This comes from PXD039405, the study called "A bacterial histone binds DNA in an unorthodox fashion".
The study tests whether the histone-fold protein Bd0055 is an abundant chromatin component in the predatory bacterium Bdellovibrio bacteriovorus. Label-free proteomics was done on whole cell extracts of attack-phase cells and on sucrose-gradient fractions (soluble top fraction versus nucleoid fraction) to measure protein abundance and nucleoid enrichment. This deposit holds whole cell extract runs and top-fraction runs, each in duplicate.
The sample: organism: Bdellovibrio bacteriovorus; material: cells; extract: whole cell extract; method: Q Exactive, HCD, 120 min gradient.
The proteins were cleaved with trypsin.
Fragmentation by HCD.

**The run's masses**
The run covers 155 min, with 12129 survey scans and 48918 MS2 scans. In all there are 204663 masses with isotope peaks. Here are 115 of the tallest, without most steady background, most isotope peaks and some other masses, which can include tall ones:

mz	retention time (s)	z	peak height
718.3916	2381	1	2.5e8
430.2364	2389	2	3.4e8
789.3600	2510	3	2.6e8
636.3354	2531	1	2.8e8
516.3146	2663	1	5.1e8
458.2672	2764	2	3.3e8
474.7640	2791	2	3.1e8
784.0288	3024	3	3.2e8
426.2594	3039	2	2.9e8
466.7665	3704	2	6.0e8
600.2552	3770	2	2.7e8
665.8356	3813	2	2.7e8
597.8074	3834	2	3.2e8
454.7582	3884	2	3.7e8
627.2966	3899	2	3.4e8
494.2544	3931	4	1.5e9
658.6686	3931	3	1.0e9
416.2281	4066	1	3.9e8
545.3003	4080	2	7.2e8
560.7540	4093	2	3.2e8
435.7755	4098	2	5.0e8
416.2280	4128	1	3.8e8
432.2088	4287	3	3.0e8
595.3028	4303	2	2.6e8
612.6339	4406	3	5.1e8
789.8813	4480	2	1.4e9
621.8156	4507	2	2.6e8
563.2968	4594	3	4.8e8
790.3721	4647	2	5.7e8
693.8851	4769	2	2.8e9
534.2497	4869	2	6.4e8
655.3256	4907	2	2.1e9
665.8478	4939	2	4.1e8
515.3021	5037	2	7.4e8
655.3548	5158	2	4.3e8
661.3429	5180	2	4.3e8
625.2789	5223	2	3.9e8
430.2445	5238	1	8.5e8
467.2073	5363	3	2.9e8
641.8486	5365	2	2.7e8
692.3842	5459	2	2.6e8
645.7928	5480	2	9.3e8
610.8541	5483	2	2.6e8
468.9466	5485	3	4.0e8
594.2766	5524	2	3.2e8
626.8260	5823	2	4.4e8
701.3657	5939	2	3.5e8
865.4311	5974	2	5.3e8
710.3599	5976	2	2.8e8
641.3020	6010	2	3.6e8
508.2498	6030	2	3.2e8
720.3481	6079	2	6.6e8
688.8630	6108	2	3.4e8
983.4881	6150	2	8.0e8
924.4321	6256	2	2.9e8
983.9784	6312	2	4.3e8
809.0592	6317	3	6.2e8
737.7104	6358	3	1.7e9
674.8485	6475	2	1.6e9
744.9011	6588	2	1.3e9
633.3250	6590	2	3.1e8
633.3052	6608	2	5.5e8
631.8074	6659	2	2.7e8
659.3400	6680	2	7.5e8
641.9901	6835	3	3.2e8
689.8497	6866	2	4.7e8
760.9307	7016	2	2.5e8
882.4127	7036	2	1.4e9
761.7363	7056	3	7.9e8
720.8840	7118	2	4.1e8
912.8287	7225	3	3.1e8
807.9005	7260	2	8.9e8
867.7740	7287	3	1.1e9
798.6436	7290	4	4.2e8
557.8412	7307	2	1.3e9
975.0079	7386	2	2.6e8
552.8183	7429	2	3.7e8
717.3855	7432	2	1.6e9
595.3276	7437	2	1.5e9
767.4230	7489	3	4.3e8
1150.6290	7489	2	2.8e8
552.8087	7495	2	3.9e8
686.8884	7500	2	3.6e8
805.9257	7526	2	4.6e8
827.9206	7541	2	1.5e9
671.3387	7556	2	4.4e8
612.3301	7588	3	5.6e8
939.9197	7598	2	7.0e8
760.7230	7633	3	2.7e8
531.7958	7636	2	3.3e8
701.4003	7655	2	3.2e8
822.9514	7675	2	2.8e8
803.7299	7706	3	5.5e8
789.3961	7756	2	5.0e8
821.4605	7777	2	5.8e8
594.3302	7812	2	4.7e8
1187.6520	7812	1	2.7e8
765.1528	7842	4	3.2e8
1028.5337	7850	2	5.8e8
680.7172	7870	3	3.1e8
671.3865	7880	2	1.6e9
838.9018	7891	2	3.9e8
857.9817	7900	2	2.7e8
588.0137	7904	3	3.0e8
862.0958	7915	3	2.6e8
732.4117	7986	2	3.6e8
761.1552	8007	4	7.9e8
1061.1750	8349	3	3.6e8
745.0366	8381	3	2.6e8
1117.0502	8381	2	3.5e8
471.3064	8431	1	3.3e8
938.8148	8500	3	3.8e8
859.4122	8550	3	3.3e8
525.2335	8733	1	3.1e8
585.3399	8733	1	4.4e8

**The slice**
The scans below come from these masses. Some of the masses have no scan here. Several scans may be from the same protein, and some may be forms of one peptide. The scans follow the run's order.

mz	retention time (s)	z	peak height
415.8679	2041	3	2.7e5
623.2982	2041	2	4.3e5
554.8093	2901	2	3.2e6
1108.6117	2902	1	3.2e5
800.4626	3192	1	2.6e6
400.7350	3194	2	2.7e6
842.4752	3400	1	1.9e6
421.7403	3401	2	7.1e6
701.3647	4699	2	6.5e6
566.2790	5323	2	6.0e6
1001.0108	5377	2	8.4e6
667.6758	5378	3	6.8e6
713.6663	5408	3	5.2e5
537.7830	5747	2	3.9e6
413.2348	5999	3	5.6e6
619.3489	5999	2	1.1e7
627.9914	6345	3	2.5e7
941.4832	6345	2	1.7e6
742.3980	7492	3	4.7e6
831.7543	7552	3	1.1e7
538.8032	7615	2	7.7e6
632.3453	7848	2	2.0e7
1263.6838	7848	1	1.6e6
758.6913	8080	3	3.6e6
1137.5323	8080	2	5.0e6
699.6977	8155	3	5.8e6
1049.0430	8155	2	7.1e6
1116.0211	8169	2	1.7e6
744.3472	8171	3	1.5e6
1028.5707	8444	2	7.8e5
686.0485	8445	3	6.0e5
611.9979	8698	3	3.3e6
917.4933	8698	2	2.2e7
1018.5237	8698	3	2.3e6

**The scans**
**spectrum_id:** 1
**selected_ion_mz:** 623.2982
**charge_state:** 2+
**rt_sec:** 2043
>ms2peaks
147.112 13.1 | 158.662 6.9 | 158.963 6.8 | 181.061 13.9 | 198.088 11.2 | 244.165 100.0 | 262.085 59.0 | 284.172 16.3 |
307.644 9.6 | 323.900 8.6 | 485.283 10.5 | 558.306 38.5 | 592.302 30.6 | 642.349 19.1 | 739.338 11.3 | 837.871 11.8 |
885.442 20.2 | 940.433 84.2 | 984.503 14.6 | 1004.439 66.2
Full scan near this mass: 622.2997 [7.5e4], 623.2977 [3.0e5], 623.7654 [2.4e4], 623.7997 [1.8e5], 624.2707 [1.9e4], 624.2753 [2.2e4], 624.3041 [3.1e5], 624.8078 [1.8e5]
Suggested sequence: NM[+15.9949]VNEGSTLHK
How sure: high, 99%
Other candidates: none
Source protein: General secretion pathway protein F (Bd1595, Q6MMN1)
Identified fragments:
ion	m/z
y1	147.11
b2-CH4SO	198.09
b2	262.09
y2	284.17
y6	642.35
y8	885.44
y9	984.50

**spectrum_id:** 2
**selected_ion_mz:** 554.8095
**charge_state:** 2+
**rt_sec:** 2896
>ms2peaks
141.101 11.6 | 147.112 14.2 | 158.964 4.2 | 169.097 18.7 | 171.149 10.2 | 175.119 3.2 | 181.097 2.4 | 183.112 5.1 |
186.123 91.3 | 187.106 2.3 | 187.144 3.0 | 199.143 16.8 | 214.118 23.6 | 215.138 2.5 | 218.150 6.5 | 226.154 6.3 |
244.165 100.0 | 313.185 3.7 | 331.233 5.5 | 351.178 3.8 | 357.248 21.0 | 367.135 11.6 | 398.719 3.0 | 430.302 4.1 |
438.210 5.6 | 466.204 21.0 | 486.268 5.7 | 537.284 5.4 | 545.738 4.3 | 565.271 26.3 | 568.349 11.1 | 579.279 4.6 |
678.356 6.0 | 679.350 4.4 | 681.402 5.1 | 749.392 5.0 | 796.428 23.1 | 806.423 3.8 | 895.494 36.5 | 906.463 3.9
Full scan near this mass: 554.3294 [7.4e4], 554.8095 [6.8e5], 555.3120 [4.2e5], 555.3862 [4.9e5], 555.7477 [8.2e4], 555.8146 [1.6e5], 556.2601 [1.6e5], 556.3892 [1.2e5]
Suggested sequence: NVVDNHVLAK
How sure: high, 99%
Other candidates: none
Source protein: General secretion pathway protein F (Bd1595, Q6MMN1)
Identified fragments:
ion	m/z
y1	147.11
a2	186.12
b2	214.12
y2	218.15
b3	313.19
y3	331.23
internal-NHV	351.18
internal-DNH	367.14
y7++	398.72
y4	430.30
internal-VDNH	466.20
y6	681.40
y7	796.43
y8	895.49

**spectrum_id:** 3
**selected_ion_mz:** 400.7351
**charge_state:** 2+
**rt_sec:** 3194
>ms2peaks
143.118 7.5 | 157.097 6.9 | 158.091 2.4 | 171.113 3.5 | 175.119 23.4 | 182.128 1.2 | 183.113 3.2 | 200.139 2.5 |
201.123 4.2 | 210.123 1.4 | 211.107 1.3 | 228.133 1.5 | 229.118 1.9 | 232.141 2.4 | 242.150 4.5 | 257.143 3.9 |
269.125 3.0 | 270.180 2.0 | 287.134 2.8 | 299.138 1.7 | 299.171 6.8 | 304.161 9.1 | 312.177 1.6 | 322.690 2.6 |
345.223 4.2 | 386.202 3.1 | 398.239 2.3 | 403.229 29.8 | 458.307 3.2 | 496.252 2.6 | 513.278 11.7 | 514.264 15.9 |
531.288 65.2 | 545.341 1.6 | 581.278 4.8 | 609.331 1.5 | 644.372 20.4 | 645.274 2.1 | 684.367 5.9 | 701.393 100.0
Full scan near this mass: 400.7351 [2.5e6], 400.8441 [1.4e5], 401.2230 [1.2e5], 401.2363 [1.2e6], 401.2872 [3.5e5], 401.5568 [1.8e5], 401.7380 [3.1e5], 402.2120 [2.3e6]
Suggested sequence: VGIQVER
How sure: high, 99%
Other candidates: none
Source protein: Uncharacterized protein (Bd0991, Q6MP73)
Identified fragments:
ion	m/z
internal-GI-CO	143.12
b2	157.10
y1-NH3	158.09
internal-GI	171.11
y1	175.12
internal-QV-CO	200.14
internal-VE-CO	201.12
internal-VE-H2O	211.11
internal-QV	228.13
internal-VE	229.12
internal-IQ	242.15
y4-H2O++	257.14
b3	270.18
y2-NH3	287.13
internal-GIQ	299.17
y2	304.16
y5++	322.69
y3-NH3	386.20
b4	398.24
y3	403.23
y4-H2O	513.28
y4-NH3	514.26
y4	531.29
y5	644.37
y6-NH3	684.37
y6	701.39

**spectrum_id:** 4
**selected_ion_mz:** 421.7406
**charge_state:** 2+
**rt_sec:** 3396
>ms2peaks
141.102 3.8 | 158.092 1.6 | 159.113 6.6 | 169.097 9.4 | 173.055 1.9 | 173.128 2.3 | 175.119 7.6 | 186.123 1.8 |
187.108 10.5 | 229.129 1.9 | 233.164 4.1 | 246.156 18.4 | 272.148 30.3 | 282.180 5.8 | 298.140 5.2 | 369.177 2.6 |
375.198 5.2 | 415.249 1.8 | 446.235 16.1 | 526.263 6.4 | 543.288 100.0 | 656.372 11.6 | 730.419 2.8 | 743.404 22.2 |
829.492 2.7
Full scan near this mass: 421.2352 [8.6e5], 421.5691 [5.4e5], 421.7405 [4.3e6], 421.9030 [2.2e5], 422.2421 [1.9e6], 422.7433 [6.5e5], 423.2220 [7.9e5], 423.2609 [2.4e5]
Suggested sequence: VSLPAEAR
How sure: high, 99%
Other candidates: none
Source protein: Uncharacterized protein (Bd0991, Q6MP73)
Identified fragments:
ion	m/z
y1-NH3	158.09
a2	159.11
b2-H2O	169.10
y1	175.12
b2	187.11
y2-NH3	229.13
y2	246.16
y5++	272.15
b3-H2O	282.18
internal-PAE	298.14
internal-PAEA	369.18
y3	375.20
y4	446.24
y5-NH3	526.26
y5	543.29
y6	656.37
y7	743.40

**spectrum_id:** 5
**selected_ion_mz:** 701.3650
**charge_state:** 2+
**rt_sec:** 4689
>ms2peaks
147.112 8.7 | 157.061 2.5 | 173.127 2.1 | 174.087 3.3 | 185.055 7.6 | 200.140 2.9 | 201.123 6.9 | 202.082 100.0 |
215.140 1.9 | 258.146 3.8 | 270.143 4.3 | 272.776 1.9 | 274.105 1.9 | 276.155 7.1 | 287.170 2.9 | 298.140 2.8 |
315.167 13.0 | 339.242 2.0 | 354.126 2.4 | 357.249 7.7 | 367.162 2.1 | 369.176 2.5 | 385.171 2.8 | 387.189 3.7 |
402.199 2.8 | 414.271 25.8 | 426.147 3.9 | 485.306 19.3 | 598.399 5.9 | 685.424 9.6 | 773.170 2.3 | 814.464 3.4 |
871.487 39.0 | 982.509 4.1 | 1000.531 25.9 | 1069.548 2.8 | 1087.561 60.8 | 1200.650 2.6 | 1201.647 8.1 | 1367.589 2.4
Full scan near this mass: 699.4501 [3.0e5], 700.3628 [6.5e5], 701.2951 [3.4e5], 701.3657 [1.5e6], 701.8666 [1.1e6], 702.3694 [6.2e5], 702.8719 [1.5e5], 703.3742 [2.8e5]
Suggested sequence: SNISEGESIAGPLK
How sure: high, 99%
Other candidates: none
Source protein: General secretion pathway protein F (Bd1595, Q6MMN1)
Identified fragments:
ion	m/z
y1	147.11
internal-IS-CO	173.13
a2	174.09
b2-NH3	185.06
internal-IS	201.12
b2	202.08
internal-SEG	274.11
a3	287.17
b3-NH3	298.14
b3	315.17
y3	357.25
b4-NH3	385.17
internal-ISEG	387.19
b4	402.20
y4	414.27
y5	485.31
y6	598.40
y7	685.42
y8	814.46
y9	871.49
y10-H2O	982.51
y10	1000.53
y11-H2O	1069.55
y11	1087.56
y12	1200.65

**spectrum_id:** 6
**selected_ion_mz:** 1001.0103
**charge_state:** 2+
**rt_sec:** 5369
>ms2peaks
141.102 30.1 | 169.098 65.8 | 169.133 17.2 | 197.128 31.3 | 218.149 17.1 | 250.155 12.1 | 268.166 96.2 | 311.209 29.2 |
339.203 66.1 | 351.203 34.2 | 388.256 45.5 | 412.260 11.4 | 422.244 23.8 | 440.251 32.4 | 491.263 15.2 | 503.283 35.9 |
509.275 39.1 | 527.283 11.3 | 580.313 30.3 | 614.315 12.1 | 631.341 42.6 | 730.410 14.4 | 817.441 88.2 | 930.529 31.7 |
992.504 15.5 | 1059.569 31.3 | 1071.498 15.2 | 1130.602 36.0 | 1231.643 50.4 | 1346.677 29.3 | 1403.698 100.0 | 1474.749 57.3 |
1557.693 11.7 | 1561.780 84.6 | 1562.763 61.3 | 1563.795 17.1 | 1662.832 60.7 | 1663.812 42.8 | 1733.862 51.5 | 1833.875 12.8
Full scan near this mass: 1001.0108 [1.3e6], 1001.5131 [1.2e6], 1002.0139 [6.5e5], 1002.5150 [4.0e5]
Suggested sequence: APVATSAGDTAEISVQDGIAK
How sure: high, 99%
Other candidates: none
Source protein: Uncharacterized protein (Bd0991, Q6MP73)
Identified fragments:
ion	m/z
a2	141.10
b2	169.10
internal-PV-CO	169.13
internal-PV	197.13
y2	218.15
b3-H2O	250.16
b3	268.17
a4	311.21
b4	339.20
y4	388.26
b5-H2O	422.24
b5	440.25
y5	503.28
b6-H2O	509.28
b6	527.28
b7-H2O	580.31
y6-NH3	614.32
y6	631.34
y7	730.41
y8	817.44
y9	930.53
precursor-NH3++	992.50
y10	1059.57
b12	1071.50
y11	1130.60
y12	1231.64
y13	1346.68
y14	1403.70
y15	1474.75
y16	1561.78
y17	1662.83
y18	1733.86

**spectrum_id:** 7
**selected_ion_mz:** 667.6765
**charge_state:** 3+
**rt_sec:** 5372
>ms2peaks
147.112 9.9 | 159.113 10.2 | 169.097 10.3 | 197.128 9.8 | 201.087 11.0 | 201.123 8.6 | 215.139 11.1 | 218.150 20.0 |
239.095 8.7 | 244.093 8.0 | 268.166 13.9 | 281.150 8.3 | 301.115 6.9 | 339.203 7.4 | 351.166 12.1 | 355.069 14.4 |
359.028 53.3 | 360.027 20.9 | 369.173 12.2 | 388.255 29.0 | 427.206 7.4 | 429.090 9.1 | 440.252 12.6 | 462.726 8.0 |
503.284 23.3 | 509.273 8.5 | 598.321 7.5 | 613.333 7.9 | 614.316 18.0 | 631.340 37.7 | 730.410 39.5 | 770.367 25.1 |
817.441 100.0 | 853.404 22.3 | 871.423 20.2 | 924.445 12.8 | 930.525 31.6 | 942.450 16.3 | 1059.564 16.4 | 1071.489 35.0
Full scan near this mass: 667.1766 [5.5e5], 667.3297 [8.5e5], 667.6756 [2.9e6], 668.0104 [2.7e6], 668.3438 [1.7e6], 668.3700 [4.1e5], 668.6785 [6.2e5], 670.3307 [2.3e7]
Same neutral mass as scan 6, in a different charge state and at about the same time. Recurring here: scan 6's y2, y4, y5, y6, y7, y8, y9 and y10.
Suggested sequence: APVATSAGDTAEISVQDGIAK
How sure: high, 99%
Other candidates: none
Source protein: Uncharacterized protein (Bd0991, Q6MP73)
Identified fragments:
ion	m/z
y1	147.11
b2	169.10
internal-PV	197.13
internal-AE	201.09
y2-NH3	201.12
y2	218.15
internal-QD	244.09
b3	268.17
internal-QDG	301.12
b4	339.20
y4	388.26
b5	440.25
y5	503.28
b6-H2O	509.27
b7	598.32
y6-H2O	613.33
y6-NH3	614.32
y6	631.34
y7	730.41
b9	770.37
y8	817.44
b10-H2O	853.40
b10	871.42
b11-H2O	924.45
y9	930.53
b11	942.45
y10	1059.56
b12	1071.49

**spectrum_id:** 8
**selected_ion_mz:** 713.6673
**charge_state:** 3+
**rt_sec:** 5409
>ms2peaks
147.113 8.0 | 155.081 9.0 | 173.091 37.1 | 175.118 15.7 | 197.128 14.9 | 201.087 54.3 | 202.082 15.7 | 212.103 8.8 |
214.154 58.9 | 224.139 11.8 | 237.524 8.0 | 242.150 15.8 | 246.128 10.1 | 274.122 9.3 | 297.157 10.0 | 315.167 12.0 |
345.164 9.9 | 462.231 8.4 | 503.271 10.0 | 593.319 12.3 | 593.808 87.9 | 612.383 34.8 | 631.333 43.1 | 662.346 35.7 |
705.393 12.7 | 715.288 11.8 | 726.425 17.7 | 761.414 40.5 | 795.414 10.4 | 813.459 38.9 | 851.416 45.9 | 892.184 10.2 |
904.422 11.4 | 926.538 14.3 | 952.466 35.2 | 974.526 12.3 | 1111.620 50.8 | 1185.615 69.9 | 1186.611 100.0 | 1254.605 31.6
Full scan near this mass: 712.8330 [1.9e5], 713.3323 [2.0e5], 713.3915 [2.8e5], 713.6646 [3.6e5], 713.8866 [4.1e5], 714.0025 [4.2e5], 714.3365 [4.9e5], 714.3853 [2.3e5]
Suggested sequence: AELGTFEHNTSTGYGAAWAR
How sure: fairly high, 90%
Other candidates: none
Source protein: Isopenicillin N epimerase (Bd2034, Q6MLH6)
Identified fragments:
ion	m/z
a2	173.09
y1	175.12
b2	201.09
y4	503.27
y6	631.33
y8	851.42
y17-H2O++	904.42
y9	952.47
y12	1254.61
Another precursor seems to contribute: QIPNNVVSLESAR (2+), giving b2 242.15, y4 462.23, y6 662.35, y7 761.41, y9 974.53

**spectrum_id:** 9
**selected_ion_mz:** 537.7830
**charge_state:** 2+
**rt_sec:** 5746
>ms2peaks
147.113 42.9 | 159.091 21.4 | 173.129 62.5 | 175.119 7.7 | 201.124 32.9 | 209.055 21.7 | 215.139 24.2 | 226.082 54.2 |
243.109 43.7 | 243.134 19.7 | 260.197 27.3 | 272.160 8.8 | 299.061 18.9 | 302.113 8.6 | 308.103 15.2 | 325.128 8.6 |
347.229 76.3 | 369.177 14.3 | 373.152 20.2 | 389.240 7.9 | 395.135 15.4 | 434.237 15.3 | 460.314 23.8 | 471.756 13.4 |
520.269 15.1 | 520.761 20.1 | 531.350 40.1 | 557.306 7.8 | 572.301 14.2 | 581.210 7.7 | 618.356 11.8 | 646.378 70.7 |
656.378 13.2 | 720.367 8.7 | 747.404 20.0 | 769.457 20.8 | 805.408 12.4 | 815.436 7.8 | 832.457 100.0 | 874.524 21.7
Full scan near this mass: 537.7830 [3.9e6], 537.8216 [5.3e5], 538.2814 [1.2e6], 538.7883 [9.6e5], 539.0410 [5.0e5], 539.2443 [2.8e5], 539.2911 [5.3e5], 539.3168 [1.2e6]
Suggested sequence: NQWDAISLK
How sure: high, 99%
Other candidates: none
Source protein: General secretion pathway protein F (Bd1595, Q6MMN1)
Identified fragments:
ion	m/z
y1	147.11
imm(W)	159.09
internal-IS-CO	173.13
internal-IS	201.12
b2-NH3	226.08
b2	243.11
y2	260.20
internal-AIS	272.16
internal-WD	302.11
y3	347.23
internal-WDA	373.15
y4	460.31
y8-H2O++	471.76
y5	531.35
y6	646.38
y7-NH3	815.44
y7	832.46

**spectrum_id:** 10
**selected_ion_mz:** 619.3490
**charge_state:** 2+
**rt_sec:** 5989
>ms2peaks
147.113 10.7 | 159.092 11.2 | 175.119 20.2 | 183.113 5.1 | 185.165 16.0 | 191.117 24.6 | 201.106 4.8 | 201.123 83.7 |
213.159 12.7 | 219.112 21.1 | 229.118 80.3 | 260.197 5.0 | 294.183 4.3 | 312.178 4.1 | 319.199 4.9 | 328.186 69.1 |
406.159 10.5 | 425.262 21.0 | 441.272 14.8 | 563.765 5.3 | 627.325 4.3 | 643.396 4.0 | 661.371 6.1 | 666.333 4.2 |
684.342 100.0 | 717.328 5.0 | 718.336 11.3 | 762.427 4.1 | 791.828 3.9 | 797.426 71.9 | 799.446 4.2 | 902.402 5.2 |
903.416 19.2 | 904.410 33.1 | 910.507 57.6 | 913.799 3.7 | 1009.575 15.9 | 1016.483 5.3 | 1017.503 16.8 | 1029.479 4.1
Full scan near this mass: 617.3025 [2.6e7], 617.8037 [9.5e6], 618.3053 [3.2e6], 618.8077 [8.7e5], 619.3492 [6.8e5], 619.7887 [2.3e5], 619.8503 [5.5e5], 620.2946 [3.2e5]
Suggested sequence: DIVLLGSDLHR
How sure: high, 99%
Other candidates: none
Source protein: Uncharacterized protein (Bd0991, Q6MP73)
Identified fragments:
ion	m/z
y1	175.12
internal-IV-CO	185.17
a2	201.12
internal-IV	213.16
b2	229.12
y2	312.18
b3	328.19
y3	425.26
b4	441.27
y5	627.33
y6-H2O	666.33
y6	684.34
y7	797.43
y8	910.51
y9	1009.58

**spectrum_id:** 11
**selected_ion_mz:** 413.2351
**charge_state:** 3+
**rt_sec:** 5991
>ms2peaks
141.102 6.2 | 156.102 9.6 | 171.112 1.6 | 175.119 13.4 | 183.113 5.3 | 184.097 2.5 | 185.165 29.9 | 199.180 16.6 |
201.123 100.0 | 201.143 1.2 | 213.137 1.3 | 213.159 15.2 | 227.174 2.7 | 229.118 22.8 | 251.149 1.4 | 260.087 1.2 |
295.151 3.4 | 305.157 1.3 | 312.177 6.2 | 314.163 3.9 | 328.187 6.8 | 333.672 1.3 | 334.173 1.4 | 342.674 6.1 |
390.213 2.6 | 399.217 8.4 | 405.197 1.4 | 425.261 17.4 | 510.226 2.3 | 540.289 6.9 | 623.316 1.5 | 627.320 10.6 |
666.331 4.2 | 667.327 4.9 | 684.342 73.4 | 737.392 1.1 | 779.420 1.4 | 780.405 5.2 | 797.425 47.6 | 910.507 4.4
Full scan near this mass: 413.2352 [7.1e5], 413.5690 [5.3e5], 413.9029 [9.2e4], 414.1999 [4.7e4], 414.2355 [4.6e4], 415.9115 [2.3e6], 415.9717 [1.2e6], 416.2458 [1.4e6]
Same neutral mass as scan 10, at another charge and at about the same time. Shared peaks include scan 10's b3, y1, y2, y3, y5, y6, y7 and y8.
Suggested sequence: DIVLLGSDLHR
How sure: high, 99%
Other candidates: none
Source protein: Uncharacterized protein (Bd0991, Q6MP73)
Identified fragments:
ion	m/z
internal-LG	171.11
y1	175.12
internal-IV-CO	185.17
internal-LL-CO	199.18
a2	201.12
y3++	213.14
internal-IV	213.16
internal-LL	227.17
b2	229.12
internal-LH	251.15
internal-GSD	260.09
y2-NH3	295.15
y5-H2O++	305.16
y2	312.18
y5++	314.16
b3	328.19
y6-H2O++	333.67
y6++	342.67
y7-H2O++	390.21
y7++	399.22
y3	425.26
y4	540.29
y5	627.32
y6-H2O	666.33
y6	684.34
y7-H2O	779.42
y7-NH3	780.41
y7	797.43
y8	910.51

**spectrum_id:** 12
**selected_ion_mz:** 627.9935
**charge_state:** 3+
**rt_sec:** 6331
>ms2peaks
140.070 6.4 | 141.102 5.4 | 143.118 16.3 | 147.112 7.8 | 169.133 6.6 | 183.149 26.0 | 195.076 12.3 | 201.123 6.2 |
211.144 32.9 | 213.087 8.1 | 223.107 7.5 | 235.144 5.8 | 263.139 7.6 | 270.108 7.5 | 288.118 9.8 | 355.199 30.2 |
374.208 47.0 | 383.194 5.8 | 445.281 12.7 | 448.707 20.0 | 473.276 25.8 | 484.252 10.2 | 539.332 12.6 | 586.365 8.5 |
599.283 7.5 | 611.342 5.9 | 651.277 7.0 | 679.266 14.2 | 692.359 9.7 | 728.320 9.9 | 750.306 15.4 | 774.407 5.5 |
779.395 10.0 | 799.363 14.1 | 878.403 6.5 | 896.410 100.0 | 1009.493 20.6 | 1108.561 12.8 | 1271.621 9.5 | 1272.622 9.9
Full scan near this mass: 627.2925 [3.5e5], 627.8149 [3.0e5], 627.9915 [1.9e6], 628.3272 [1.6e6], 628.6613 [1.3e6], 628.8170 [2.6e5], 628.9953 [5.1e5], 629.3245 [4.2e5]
Suggested sequence: ETGIPLYVLPAEDEHAK
How sure: high, 99%
Other candidates: none
Source protein: Uncharacterized protein (Bd0991, Q6MP73)
Identified fragments:
ion	m/z
y1	147.11
internal-IP-CO	183.15
y2-NH3	201.12
internal-IP	211.14
b2-H2O	213.09
internal-YV-CO	235.14
internal-YV	263.14
b3-H2O	270.11
b3	288.12
internal-PLY	374.21
b4-H2O	383.19
y8++	448.71
internal-PLYV	473.28
y4	484.25
y5	599.28
b6	611.34
internal-PAEDEH	679.27
y6	728.32
b7	774.41
y7	799.36
y8-H2O	878.40
y8	896.41
y9	1009.49
y10	1108.56
y11	1271.62
y11 13C	1272.62

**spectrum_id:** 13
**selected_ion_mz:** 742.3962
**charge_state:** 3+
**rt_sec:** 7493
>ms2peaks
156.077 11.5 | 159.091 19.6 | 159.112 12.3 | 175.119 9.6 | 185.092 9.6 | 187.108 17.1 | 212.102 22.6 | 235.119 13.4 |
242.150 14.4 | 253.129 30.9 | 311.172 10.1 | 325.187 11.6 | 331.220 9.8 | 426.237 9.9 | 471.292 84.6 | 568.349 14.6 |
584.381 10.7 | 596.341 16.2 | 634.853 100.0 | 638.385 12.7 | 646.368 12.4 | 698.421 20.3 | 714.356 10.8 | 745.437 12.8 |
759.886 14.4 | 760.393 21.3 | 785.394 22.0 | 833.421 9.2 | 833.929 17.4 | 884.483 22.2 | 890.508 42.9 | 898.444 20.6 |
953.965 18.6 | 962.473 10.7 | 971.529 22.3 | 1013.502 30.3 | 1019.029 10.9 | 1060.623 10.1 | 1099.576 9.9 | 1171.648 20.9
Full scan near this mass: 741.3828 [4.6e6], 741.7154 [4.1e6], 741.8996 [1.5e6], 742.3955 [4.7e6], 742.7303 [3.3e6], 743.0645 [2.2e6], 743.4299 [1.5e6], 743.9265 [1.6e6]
Suggested sequence: KDGVWQAVEIQSWNIPNIK
How sure: high, 99%
Other candidates: none
Source protein: Uncharacterized protein (Bd0991, Q6MP73)
Identified fragments:
ion	m/z
imm(W)	159.09
internal-NIP	325.19
y4	471.29
y5	584.38
y6	698.42
b6	714.36
b7	785.39
y8	971.53
b9	1013.50
y9	1099.58

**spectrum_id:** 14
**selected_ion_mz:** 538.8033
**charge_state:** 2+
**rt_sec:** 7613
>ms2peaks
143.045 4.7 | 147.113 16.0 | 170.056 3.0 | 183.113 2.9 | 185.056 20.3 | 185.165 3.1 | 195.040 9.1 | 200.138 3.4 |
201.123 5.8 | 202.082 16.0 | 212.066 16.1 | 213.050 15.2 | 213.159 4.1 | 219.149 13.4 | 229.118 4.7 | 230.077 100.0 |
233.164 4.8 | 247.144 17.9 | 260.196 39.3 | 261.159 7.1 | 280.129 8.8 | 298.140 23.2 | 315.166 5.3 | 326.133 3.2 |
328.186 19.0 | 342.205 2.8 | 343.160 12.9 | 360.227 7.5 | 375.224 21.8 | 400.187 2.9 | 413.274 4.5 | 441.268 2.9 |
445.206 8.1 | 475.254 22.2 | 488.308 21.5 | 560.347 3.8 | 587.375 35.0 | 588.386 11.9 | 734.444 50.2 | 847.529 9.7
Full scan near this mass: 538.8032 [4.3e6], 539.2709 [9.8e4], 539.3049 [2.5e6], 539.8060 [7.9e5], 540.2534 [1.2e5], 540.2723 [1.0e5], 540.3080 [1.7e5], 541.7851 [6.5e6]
Suggested sequence: DNIFVIDIK
How sure: high, 99%
Other candidates: none
Source protein: General secretion pathway protein F (Bd1595, Q6MMN1)
Identified fragments:
ion	m/z
y1	147.11
internal-VI-CO	185.17
internal-ID-CO	201.12
a2	202.08
b2-H2O	212.07
b2-NH3	213.05
internal-VI	213.16
internal-FV-CO	219.15
internal-ID	229.12
b2	230.08
internal-IF-CO	233.16
internal-FV	247.14
y2	260.20
internal-IF	261.16
a3	315.17
b3-NH3	326.13
internal-VID	328.19
internal-IDI	342.21
b3	343.16
internal-IFV	360.23
y3	375.22
internal-VIDI	441.27
internal-FVID	475.25
y4	488.31
y5	587.38
y6	734.44
y7	847.53

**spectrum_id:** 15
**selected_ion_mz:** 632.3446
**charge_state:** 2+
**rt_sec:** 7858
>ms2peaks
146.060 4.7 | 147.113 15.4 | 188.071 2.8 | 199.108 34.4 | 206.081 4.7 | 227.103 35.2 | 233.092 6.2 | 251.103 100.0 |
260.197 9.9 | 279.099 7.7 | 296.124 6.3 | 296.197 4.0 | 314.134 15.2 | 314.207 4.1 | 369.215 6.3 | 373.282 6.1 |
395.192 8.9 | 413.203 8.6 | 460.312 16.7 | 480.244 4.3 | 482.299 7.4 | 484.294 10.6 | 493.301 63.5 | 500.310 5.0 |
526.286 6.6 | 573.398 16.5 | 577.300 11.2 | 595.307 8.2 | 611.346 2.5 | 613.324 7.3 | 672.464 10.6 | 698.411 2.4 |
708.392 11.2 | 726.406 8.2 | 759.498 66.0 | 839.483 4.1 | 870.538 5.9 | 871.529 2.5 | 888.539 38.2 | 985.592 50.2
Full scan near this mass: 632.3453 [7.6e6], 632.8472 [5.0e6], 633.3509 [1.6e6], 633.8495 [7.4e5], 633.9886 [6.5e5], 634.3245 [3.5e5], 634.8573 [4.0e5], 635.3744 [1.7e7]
Suggested sequence: DYPESVLSLIK
How sure: high, 99%
Other candidates: none
Source protein: Uncharacterized protein (Bd0991, Q6MP73)
Identified fragments:
ion	m/z
y1	147.11
internal-PE-CO	199.11
internal-PE	227.10
a2	251.10
y2	260.20
b2	279.10
internal-PES-H2O	296.12
internal-LSL-H2O	296.20
internal-PES	314.13
internal-LSL	314.21
y3	373.28
internal-PESV	413.20
y4	460.31
y9-H2O++	484.29
y9++	493.30
internal-PESVL	526.29
y5	573.40
internal-PESVLS	613.32
y6	672.46
y7	759.50
y8-H2O	870.54
y8	888.54
y9	985.59

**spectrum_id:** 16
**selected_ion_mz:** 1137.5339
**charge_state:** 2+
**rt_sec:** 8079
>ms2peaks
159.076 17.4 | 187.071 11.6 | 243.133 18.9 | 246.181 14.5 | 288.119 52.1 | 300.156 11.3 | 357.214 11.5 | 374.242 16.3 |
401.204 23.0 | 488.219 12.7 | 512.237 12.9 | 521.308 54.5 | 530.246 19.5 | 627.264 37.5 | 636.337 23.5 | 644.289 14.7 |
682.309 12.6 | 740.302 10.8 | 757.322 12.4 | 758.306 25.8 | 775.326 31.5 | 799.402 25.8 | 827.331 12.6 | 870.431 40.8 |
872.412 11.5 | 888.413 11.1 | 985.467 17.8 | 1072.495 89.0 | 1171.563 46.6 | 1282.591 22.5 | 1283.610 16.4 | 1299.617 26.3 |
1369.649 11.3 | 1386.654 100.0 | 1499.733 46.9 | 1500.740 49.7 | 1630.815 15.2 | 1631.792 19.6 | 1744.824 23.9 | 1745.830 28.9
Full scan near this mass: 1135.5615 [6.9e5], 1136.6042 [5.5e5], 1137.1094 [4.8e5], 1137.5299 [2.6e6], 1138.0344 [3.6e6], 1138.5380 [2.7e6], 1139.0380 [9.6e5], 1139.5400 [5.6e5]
Suggested sequence: TGELENMLSQVSDAYDFQVK
How sure: high, 99%
Other candidates: none
Source protein: General secretion pathway protein F (Bd1595, Q6MMN1)
Identified fragments:
ion	m/z
b2	159.08
internal-GE	187.07
internal-EL	243.13
y2	246.18
b3	288.12
internal-GEL	300.16
y3-NH3	357.21
y3	374.24
b4	401.20
internal-LENM	488.22
b5-H2O	512.24
y4	521.31
b5	530.25
b6-NH3	627.26
y5	636.34
b6	644.29
b7-H2O	757.32
b7-NH3	758.31
b7	775.33
y6	799.40
y7	870.43
b8	888.41
y8	985.47
y9	1072.50
y10	1171.56
y11-NH3	1282.59
y11	1299.62
y12	1386.65
y13	1499.73
y13 13C	1500.74
y15	1744.82
y15 13C	1745.83

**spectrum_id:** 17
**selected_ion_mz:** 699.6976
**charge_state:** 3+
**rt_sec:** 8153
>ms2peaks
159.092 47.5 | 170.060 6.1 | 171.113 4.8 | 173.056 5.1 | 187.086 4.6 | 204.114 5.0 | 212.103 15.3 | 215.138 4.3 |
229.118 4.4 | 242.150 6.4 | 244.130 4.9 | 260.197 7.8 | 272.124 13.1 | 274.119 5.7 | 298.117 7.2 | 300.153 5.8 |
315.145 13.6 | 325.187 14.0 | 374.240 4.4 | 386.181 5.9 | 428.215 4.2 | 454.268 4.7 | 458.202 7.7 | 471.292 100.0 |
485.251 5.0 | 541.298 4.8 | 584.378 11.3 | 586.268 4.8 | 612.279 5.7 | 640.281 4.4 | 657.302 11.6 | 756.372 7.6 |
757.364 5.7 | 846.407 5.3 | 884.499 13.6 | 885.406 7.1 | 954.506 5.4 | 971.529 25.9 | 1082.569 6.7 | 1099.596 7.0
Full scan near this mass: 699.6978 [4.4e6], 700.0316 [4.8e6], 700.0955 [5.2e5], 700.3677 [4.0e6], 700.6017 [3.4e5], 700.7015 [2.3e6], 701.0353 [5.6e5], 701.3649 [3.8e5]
Against scan 13, this peptide measures about 128.10 Da lighter. The peaks in common include scan 13's y4, y5, y8 and y9. Shifted by that mass: that scan's b6 to 586.27 (b5 here), b7 to 657.30 (b6 here), b9 to 885.41 (b8 here).
Suggested sequence: DGVWQAVEIQSWNIPNIK
How sure: high, 99%
Other candidates: none
Source protein: Uncharacterized protein (Bd0991, Q6MP73)
Identified fragments:
ion	m/z
imm(W)	159.09
internal-AV	171.11
b2	173.06
internal-PN	212.10
internal-VE	229.12
internal-IQ	242.15
a3	244.13
y2	260.20
b3	272.12
internal-SW	274.12
internal-AVE	300.15
internal-WQ	315.15
internal-NIP	325.19
y3	374.24
internal-WQA	386.18
internal-QAVE	428.22
y4-NH3	454.27
b4	458.20
y4	471.29
internal-VWQA	485.25
y9-H2O++	541.30
y5	584.38
b5	586.27
b6-NH3	640.28
b6	657.30
b7	756.37
y7	884.50
b8	885.41
y8-NH3	954.51
y8	971.53
y9-NH3	1082.57
y9	1099.60

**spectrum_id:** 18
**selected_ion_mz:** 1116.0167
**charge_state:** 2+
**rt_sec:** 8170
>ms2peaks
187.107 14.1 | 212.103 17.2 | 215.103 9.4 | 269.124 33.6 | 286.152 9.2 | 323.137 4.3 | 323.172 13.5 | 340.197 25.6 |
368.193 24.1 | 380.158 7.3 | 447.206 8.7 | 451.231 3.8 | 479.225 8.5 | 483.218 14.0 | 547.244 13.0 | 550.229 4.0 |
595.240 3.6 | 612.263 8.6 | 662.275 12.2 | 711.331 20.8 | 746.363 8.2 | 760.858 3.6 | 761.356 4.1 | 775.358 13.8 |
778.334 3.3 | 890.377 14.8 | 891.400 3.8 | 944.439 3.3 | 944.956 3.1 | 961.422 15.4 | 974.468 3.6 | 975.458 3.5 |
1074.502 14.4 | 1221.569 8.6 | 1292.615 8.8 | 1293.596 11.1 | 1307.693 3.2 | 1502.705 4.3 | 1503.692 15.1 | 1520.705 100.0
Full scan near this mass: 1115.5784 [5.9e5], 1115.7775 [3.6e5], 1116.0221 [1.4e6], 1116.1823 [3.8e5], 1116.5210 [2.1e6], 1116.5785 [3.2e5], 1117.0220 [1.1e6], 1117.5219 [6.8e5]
Suggested sequence: DVEPNGVPMAFIADLDNNGDK
How sure: high, 99%
Other candidates: none
Source protein: Uncharacterized protein (Bd0991, Q6MP73)
Identified fragments:
ion	m/z
a2	187.11
internal-PN	212.10
b2	215.10
internal-PNG	269.12
internal-PNGV	368.19
internal-PMAF	447.21
y5	547.24
b6-NH3	595.24
b6	612.26
y6	662.28
b7	711.33
y14++	760.86
y14++ 13C	761.36
y7	775.36
y8	890.38
y18++	944.44
y9	961.42
y10	1074.50
y11	1221.57
y12	1292.62
y14-H2O	1502.71
y14-NH3	1503.69
y14	1520.71

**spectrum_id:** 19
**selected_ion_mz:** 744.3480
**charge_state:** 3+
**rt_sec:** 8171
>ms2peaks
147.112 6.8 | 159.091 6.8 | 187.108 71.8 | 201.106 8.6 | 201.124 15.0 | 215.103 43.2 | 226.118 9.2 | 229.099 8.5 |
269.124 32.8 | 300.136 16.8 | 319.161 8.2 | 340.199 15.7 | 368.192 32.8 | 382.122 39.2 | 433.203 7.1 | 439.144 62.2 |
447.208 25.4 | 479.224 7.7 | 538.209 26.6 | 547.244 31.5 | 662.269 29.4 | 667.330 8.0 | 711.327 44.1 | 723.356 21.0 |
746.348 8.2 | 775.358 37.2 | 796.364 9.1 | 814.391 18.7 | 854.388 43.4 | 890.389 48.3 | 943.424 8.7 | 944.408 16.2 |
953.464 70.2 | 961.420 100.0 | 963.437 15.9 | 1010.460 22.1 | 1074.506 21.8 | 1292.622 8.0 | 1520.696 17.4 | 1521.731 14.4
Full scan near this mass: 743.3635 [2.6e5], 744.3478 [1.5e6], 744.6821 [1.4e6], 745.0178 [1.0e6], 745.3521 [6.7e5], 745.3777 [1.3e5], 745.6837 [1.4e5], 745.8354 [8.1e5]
The same neutral mass as scan 18, in a different charge state and at about the same time. The peaks in common include scan 18's y5, y6, y7, y8, y9, y10, y12 and y14.
Suggested sequence: DVEPNGVPMAFIADLDNNGDK
How sure: high, 99%
Other candidates: none
Source protein: Uncharacterized protein (Bd0991, Q6MP73)
Identified fragments:
ion	m/z
y1	147.11
a2	187.11
internal-PM-CO	201.11
b2	215.10
internal-PM	229.10
internal-PNG	269.12
internal-PMA	300.14
y3	319.16
internal-PNGV	368.19
y4	433.20
internal-PMAF	447.21
b5-NH3	538.21
y5	547.24
y6	662.27
b7	711.33
y7	775.36
y8	890.39
y9-H2O	943.42
y9-NH3	944.41
y9	961.42
b10	1010.46
y10	1074.51
y12	1292.62
y14	1520.70

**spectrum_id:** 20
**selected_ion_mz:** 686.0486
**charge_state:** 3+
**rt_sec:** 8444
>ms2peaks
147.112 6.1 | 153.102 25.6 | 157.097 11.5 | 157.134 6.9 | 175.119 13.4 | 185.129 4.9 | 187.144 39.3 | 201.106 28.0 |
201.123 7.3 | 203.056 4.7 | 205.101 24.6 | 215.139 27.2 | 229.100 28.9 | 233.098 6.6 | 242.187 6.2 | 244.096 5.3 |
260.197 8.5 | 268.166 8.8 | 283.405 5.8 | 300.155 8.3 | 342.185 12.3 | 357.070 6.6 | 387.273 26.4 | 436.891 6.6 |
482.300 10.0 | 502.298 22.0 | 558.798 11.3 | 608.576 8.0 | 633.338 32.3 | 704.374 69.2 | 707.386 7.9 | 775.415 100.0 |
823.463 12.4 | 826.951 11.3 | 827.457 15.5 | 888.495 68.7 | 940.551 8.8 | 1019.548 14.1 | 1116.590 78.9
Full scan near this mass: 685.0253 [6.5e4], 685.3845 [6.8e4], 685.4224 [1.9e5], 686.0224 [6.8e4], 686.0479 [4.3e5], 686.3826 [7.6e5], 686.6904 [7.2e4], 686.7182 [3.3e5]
Suggested sequence: TLATLLNGGVPMLAAMDIVR
How sure: high, 99%
Other candidates: none
Source protein: General secretion pathway protein F (Bd1595, Q6MMN1)
Identified fragments:
ion	m/z
internal-GV	157.10
internal-LA-CO	157.13
y1	175.12
internal-LA	185.13
a2	187.14
internal-PM-CO	201.11
b2	215.14
internal-PM	229.10
b3-H2O	268.17
internal-PML	342.19
y3	387.27
b5-H2O	482.30
y4	502.30
y10++	558.80
y5	633.34
y6	704.37
y7	775.42
b9-H2O	823.46
y16-NH3++	826.95
y16-NH3++ 13C	827.46
y8	888.50
b10	940.55
y9	1019.55
y10	1116.59

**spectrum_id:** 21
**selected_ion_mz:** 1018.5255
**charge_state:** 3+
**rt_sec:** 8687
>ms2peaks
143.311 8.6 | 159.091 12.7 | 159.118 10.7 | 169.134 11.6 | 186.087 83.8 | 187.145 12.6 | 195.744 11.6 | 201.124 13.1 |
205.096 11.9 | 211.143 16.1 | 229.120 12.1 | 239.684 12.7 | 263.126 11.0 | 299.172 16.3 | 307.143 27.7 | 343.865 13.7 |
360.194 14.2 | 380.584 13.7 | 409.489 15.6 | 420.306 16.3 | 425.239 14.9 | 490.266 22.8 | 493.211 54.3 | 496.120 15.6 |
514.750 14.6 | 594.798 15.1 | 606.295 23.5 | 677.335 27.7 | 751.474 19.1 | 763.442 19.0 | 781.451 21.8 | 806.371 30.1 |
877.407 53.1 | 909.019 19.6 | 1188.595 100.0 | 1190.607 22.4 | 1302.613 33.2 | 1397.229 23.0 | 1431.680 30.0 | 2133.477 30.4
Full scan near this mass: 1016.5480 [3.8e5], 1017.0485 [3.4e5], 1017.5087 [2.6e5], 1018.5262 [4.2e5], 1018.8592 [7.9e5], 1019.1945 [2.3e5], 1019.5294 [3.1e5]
Suggested sequence: ANIPLVDALTAVSEQVENPTLAEALADC[+57.0215]K picked at isotope +1
How sure: fairly high, 90%
Other candidates: none
Source protein: General secretion pathway protein F (Bd1595, Q6MMN1)
Identified fragments:
ion	m/z
b2	186.09
internal-VE-CO	201.12
internal-IP	211.14
internal-VE	229.12
b3	299.17
y2	307.14
internal-PLVD	425.24
y4	493.21
y11++	594.80
y5	606.30
y6	677.34
y7	806.37
y8	877.41
y11	1188.60
y13	1431.68

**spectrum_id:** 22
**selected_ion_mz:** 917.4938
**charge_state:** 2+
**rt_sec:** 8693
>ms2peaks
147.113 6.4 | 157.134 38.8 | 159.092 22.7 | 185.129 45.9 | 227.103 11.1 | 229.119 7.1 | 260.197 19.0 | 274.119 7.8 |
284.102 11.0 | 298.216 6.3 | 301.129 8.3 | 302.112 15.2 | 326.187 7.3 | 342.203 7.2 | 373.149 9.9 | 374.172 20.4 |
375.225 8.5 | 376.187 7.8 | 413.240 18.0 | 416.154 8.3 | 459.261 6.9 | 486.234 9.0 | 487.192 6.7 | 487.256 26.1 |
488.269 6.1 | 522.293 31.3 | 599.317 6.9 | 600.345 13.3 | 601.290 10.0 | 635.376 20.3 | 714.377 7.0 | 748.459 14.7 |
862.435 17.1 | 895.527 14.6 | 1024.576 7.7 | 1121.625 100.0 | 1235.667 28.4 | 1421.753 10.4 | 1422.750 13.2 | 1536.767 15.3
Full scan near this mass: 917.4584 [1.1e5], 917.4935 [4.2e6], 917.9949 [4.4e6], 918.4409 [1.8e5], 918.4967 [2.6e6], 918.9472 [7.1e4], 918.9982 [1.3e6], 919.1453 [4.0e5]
Suggested sequence: ALIDWNPEFLIFDLK
How sure: high, 99%
Other candidates: none
Source protein: Uncharacterized protein (Bd0991, Q6MP73)
Identified fragments:
ion	m/z
y1	147.11
a2	157.13
imm(W)	159.09
b2	185.13
internal-PE	227.10
internal-ID	229.12
y2	260.20
internal-DW-CO	274.12
b3	298.22
internal-WN	301.13
internal-DW	302.11
internal-LID	342.20
internal-PEF	374.17
y3	375.23
internal-IFD	376.19
b4	413.24
internal-DWN	416.15
internal-PEFL	487.26
y4	522.29
b5	599.32
y5	635.38
y6	748.46
y7	895.53
y8	1024.58
y9	1121.63
y10	1235.67
y11	1421.75
y11 13C	1422.75
y12	1536.77

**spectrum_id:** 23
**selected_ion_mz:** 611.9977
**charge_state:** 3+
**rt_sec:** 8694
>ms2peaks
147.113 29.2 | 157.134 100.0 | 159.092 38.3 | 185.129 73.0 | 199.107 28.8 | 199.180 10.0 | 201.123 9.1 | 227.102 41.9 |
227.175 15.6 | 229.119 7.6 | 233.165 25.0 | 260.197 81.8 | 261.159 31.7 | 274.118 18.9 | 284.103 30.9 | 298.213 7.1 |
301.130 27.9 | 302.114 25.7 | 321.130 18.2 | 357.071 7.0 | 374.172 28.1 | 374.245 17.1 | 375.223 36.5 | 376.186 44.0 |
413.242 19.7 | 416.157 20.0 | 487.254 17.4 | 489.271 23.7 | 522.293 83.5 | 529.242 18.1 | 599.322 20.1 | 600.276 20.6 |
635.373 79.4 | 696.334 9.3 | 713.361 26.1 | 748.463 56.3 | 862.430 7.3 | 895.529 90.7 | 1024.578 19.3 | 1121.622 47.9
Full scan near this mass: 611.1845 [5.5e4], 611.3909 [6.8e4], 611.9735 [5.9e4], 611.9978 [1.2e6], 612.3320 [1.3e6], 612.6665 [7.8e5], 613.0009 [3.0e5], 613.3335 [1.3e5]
Same neutral mass as scan 22, at another charge and at about the same time. Shared peaks include scan 22's y2, y3, y4, y5, y6, y7, y8 and y9.
Suggested sequence: ALIDWNPEFLIFDLK
How sure: high, 99%
Other candidates: none
Source protein: Uncharacterized protein (Bd0991, Q6MP73)
Identified fragments:
ion	m/z
y1	147.11
a2	157.13
imm(W)	159.09
b2	185.13
internal-PE-CO	199.11
internal-LI-CO	199.18
internal-ID-CO	201.12
internal-PE	227.10
internal-LI	227.18
internal-ID	229.12
internal-FL-CO	233.17
y2	260.20
internal-FL	261.16
internal-DW-CO	274.12
b3	298.21
internal-WN	301.13
internal-DW	302.11
internal-PEF	374.17
internal-FLI	374.25
y3	375.22
internal-IFD	376.19
b4	413.24
internal-DWN	416.16
internal-PEFL	487.25
internal-LIFD	489.27
y4	522.29
internal-IDWN	529.24
b5	599.32
y5	635.37
b6-NH3	696.33
b6	713.36
y6	748.46
y7	895.53
y8	1024.58
y9	1121.62

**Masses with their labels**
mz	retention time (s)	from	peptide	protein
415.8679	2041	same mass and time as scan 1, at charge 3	NM[+15.9949]VNEGSTLHK	General secretion pathway protein F (Q6MMN1)
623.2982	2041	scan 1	NM[+15.9949]VNEGSTLHK	General secretion pathway protein F (Q6MMN1)
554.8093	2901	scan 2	NVVDNHVLAK	General secretion pathway protein F (Q6MMN1)
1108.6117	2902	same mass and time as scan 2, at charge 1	NVVDNHVLAK	General secretion pathway protein F (Q6MMN1)
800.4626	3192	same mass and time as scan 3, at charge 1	VGIQVER	Uncharacterized protein (Q6MP73)
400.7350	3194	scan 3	VGIQVER	Uncharacterized protein (Q6MP73)
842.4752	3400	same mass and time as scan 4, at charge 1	VSLPAEAR	Uncharacterized protein (Q6MP73)
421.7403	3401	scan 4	VSLPAEAR	Uncharacterized protein (Q6MP73)
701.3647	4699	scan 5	SNISEGESIAGPLK	General secretion pathway protein F (Q6MMN1)
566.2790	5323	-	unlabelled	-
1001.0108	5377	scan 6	APVATSAGDTAEISVQDGIAK	Uncharacterized protein (Q6MP73)
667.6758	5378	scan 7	APVATSAGDTAEISVQDGIAK	Uncharacterized protein (Q6MP73)
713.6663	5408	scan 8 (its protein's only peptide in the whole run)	AELGTFEHNTSTGYGAAWAR	Isopenicillin N epimerase (Q6MLH6) (rests on one peptide)
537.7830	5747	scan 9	NQWDAISLK	General secretion pathway protein F (Q6MMN1)
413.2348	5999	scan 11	DIVLLGSDLHR	Uncharacterized protein (Q6MP73)
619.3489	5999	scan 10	DIVLLGSDLHR	Uncharacterized protein (Q6MP73)
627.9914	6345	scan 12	ETGIPLYVLPAEDEHAK	Uncharacterized protein (Q6MP73)
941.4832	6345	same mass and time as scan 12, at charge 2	ETGIPLYVLPAEDEHAK	Uncharacterized protein (Q6MP73)
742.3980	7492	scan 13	KDGVWQAVEIQSWNIPNIK	Uncharacterized protein (Q6MP73)
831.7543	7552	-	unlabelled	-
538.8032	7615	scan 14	DNIFVIDIK	General secretion pathway protein F (Q6MMN1)
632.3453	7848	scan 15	DYPESVLSLIK	Uncharacterized protein (Q6MP73)
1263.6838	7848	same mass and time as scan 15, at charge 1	DYPESVLSLIK	Uncharacterized protein (Q6MP73)
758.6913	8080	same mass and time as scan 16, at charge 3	TGELENMLSQVSDAYDFQVK	General secretion pathway protein F (Q6MMN1)
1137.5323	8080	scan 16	TGELENMLSQVSDAYDFQVK	General secretion pathway protein F (Q6MMN1)
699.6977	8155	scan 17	DGVWQAVEIQSWNIPNIK	Uncharacterized protein (Q6MP73)
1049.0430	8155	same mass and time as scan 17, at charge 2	DGVWQAVEIQSWNIPNIK	Uncharacterized protein (Q6MP73)
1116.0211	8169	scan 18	DVEPNGVPMAFIADLDNNGDK	Uncharacterized protein (Q6MP73)
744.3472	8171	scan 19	DVEPNGVPMAFIADLDNNGDK	Uncharacterized protein (Q6MP73)
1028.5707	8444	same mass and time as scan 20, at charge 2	TLATLLNGGVPMLAAMDIVR	General secretion pathway protein F (Q6MMN1)
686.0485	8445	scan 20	TLATLLNGGVPMLAAMDIVR	General secretion pathway protein F (Q6MMN1)
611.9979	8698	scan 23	ALIDWNPEFLIFDLK	Uncharacterized protein (Q6MP73)
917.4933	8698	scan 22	ALIDWNPEFLIFDLK	Uncharacterized protein (Q6MP73)
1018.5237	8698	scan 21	ANIPLVDALTAVSEQVENPTLAEALADC[+57.0215]K picked at isotope +1	General secretion pathway protein F (Q6MMN1)

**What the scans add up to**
- Scans 1, 2, 5, 9, 14, 16, 20 and 21: 8 peptides of General secretion pathway protein F (Bd1595, Q6MMN1). These scans cover residues 35-43, 80-119, 250-258, 277-306, 313-326 and 345-364 of its 405 residues.
- Scans 3, 4, 6, 7, 10, 11, 12, 13, 15, 17, 18, 19, 22 and 23: 10 peptides of Uncharacterized protein (Bd0991, Q6MP73). These scans cover residues 18-46, 48-105, 114-132, 144-160 and 166-172 of its 193 residues.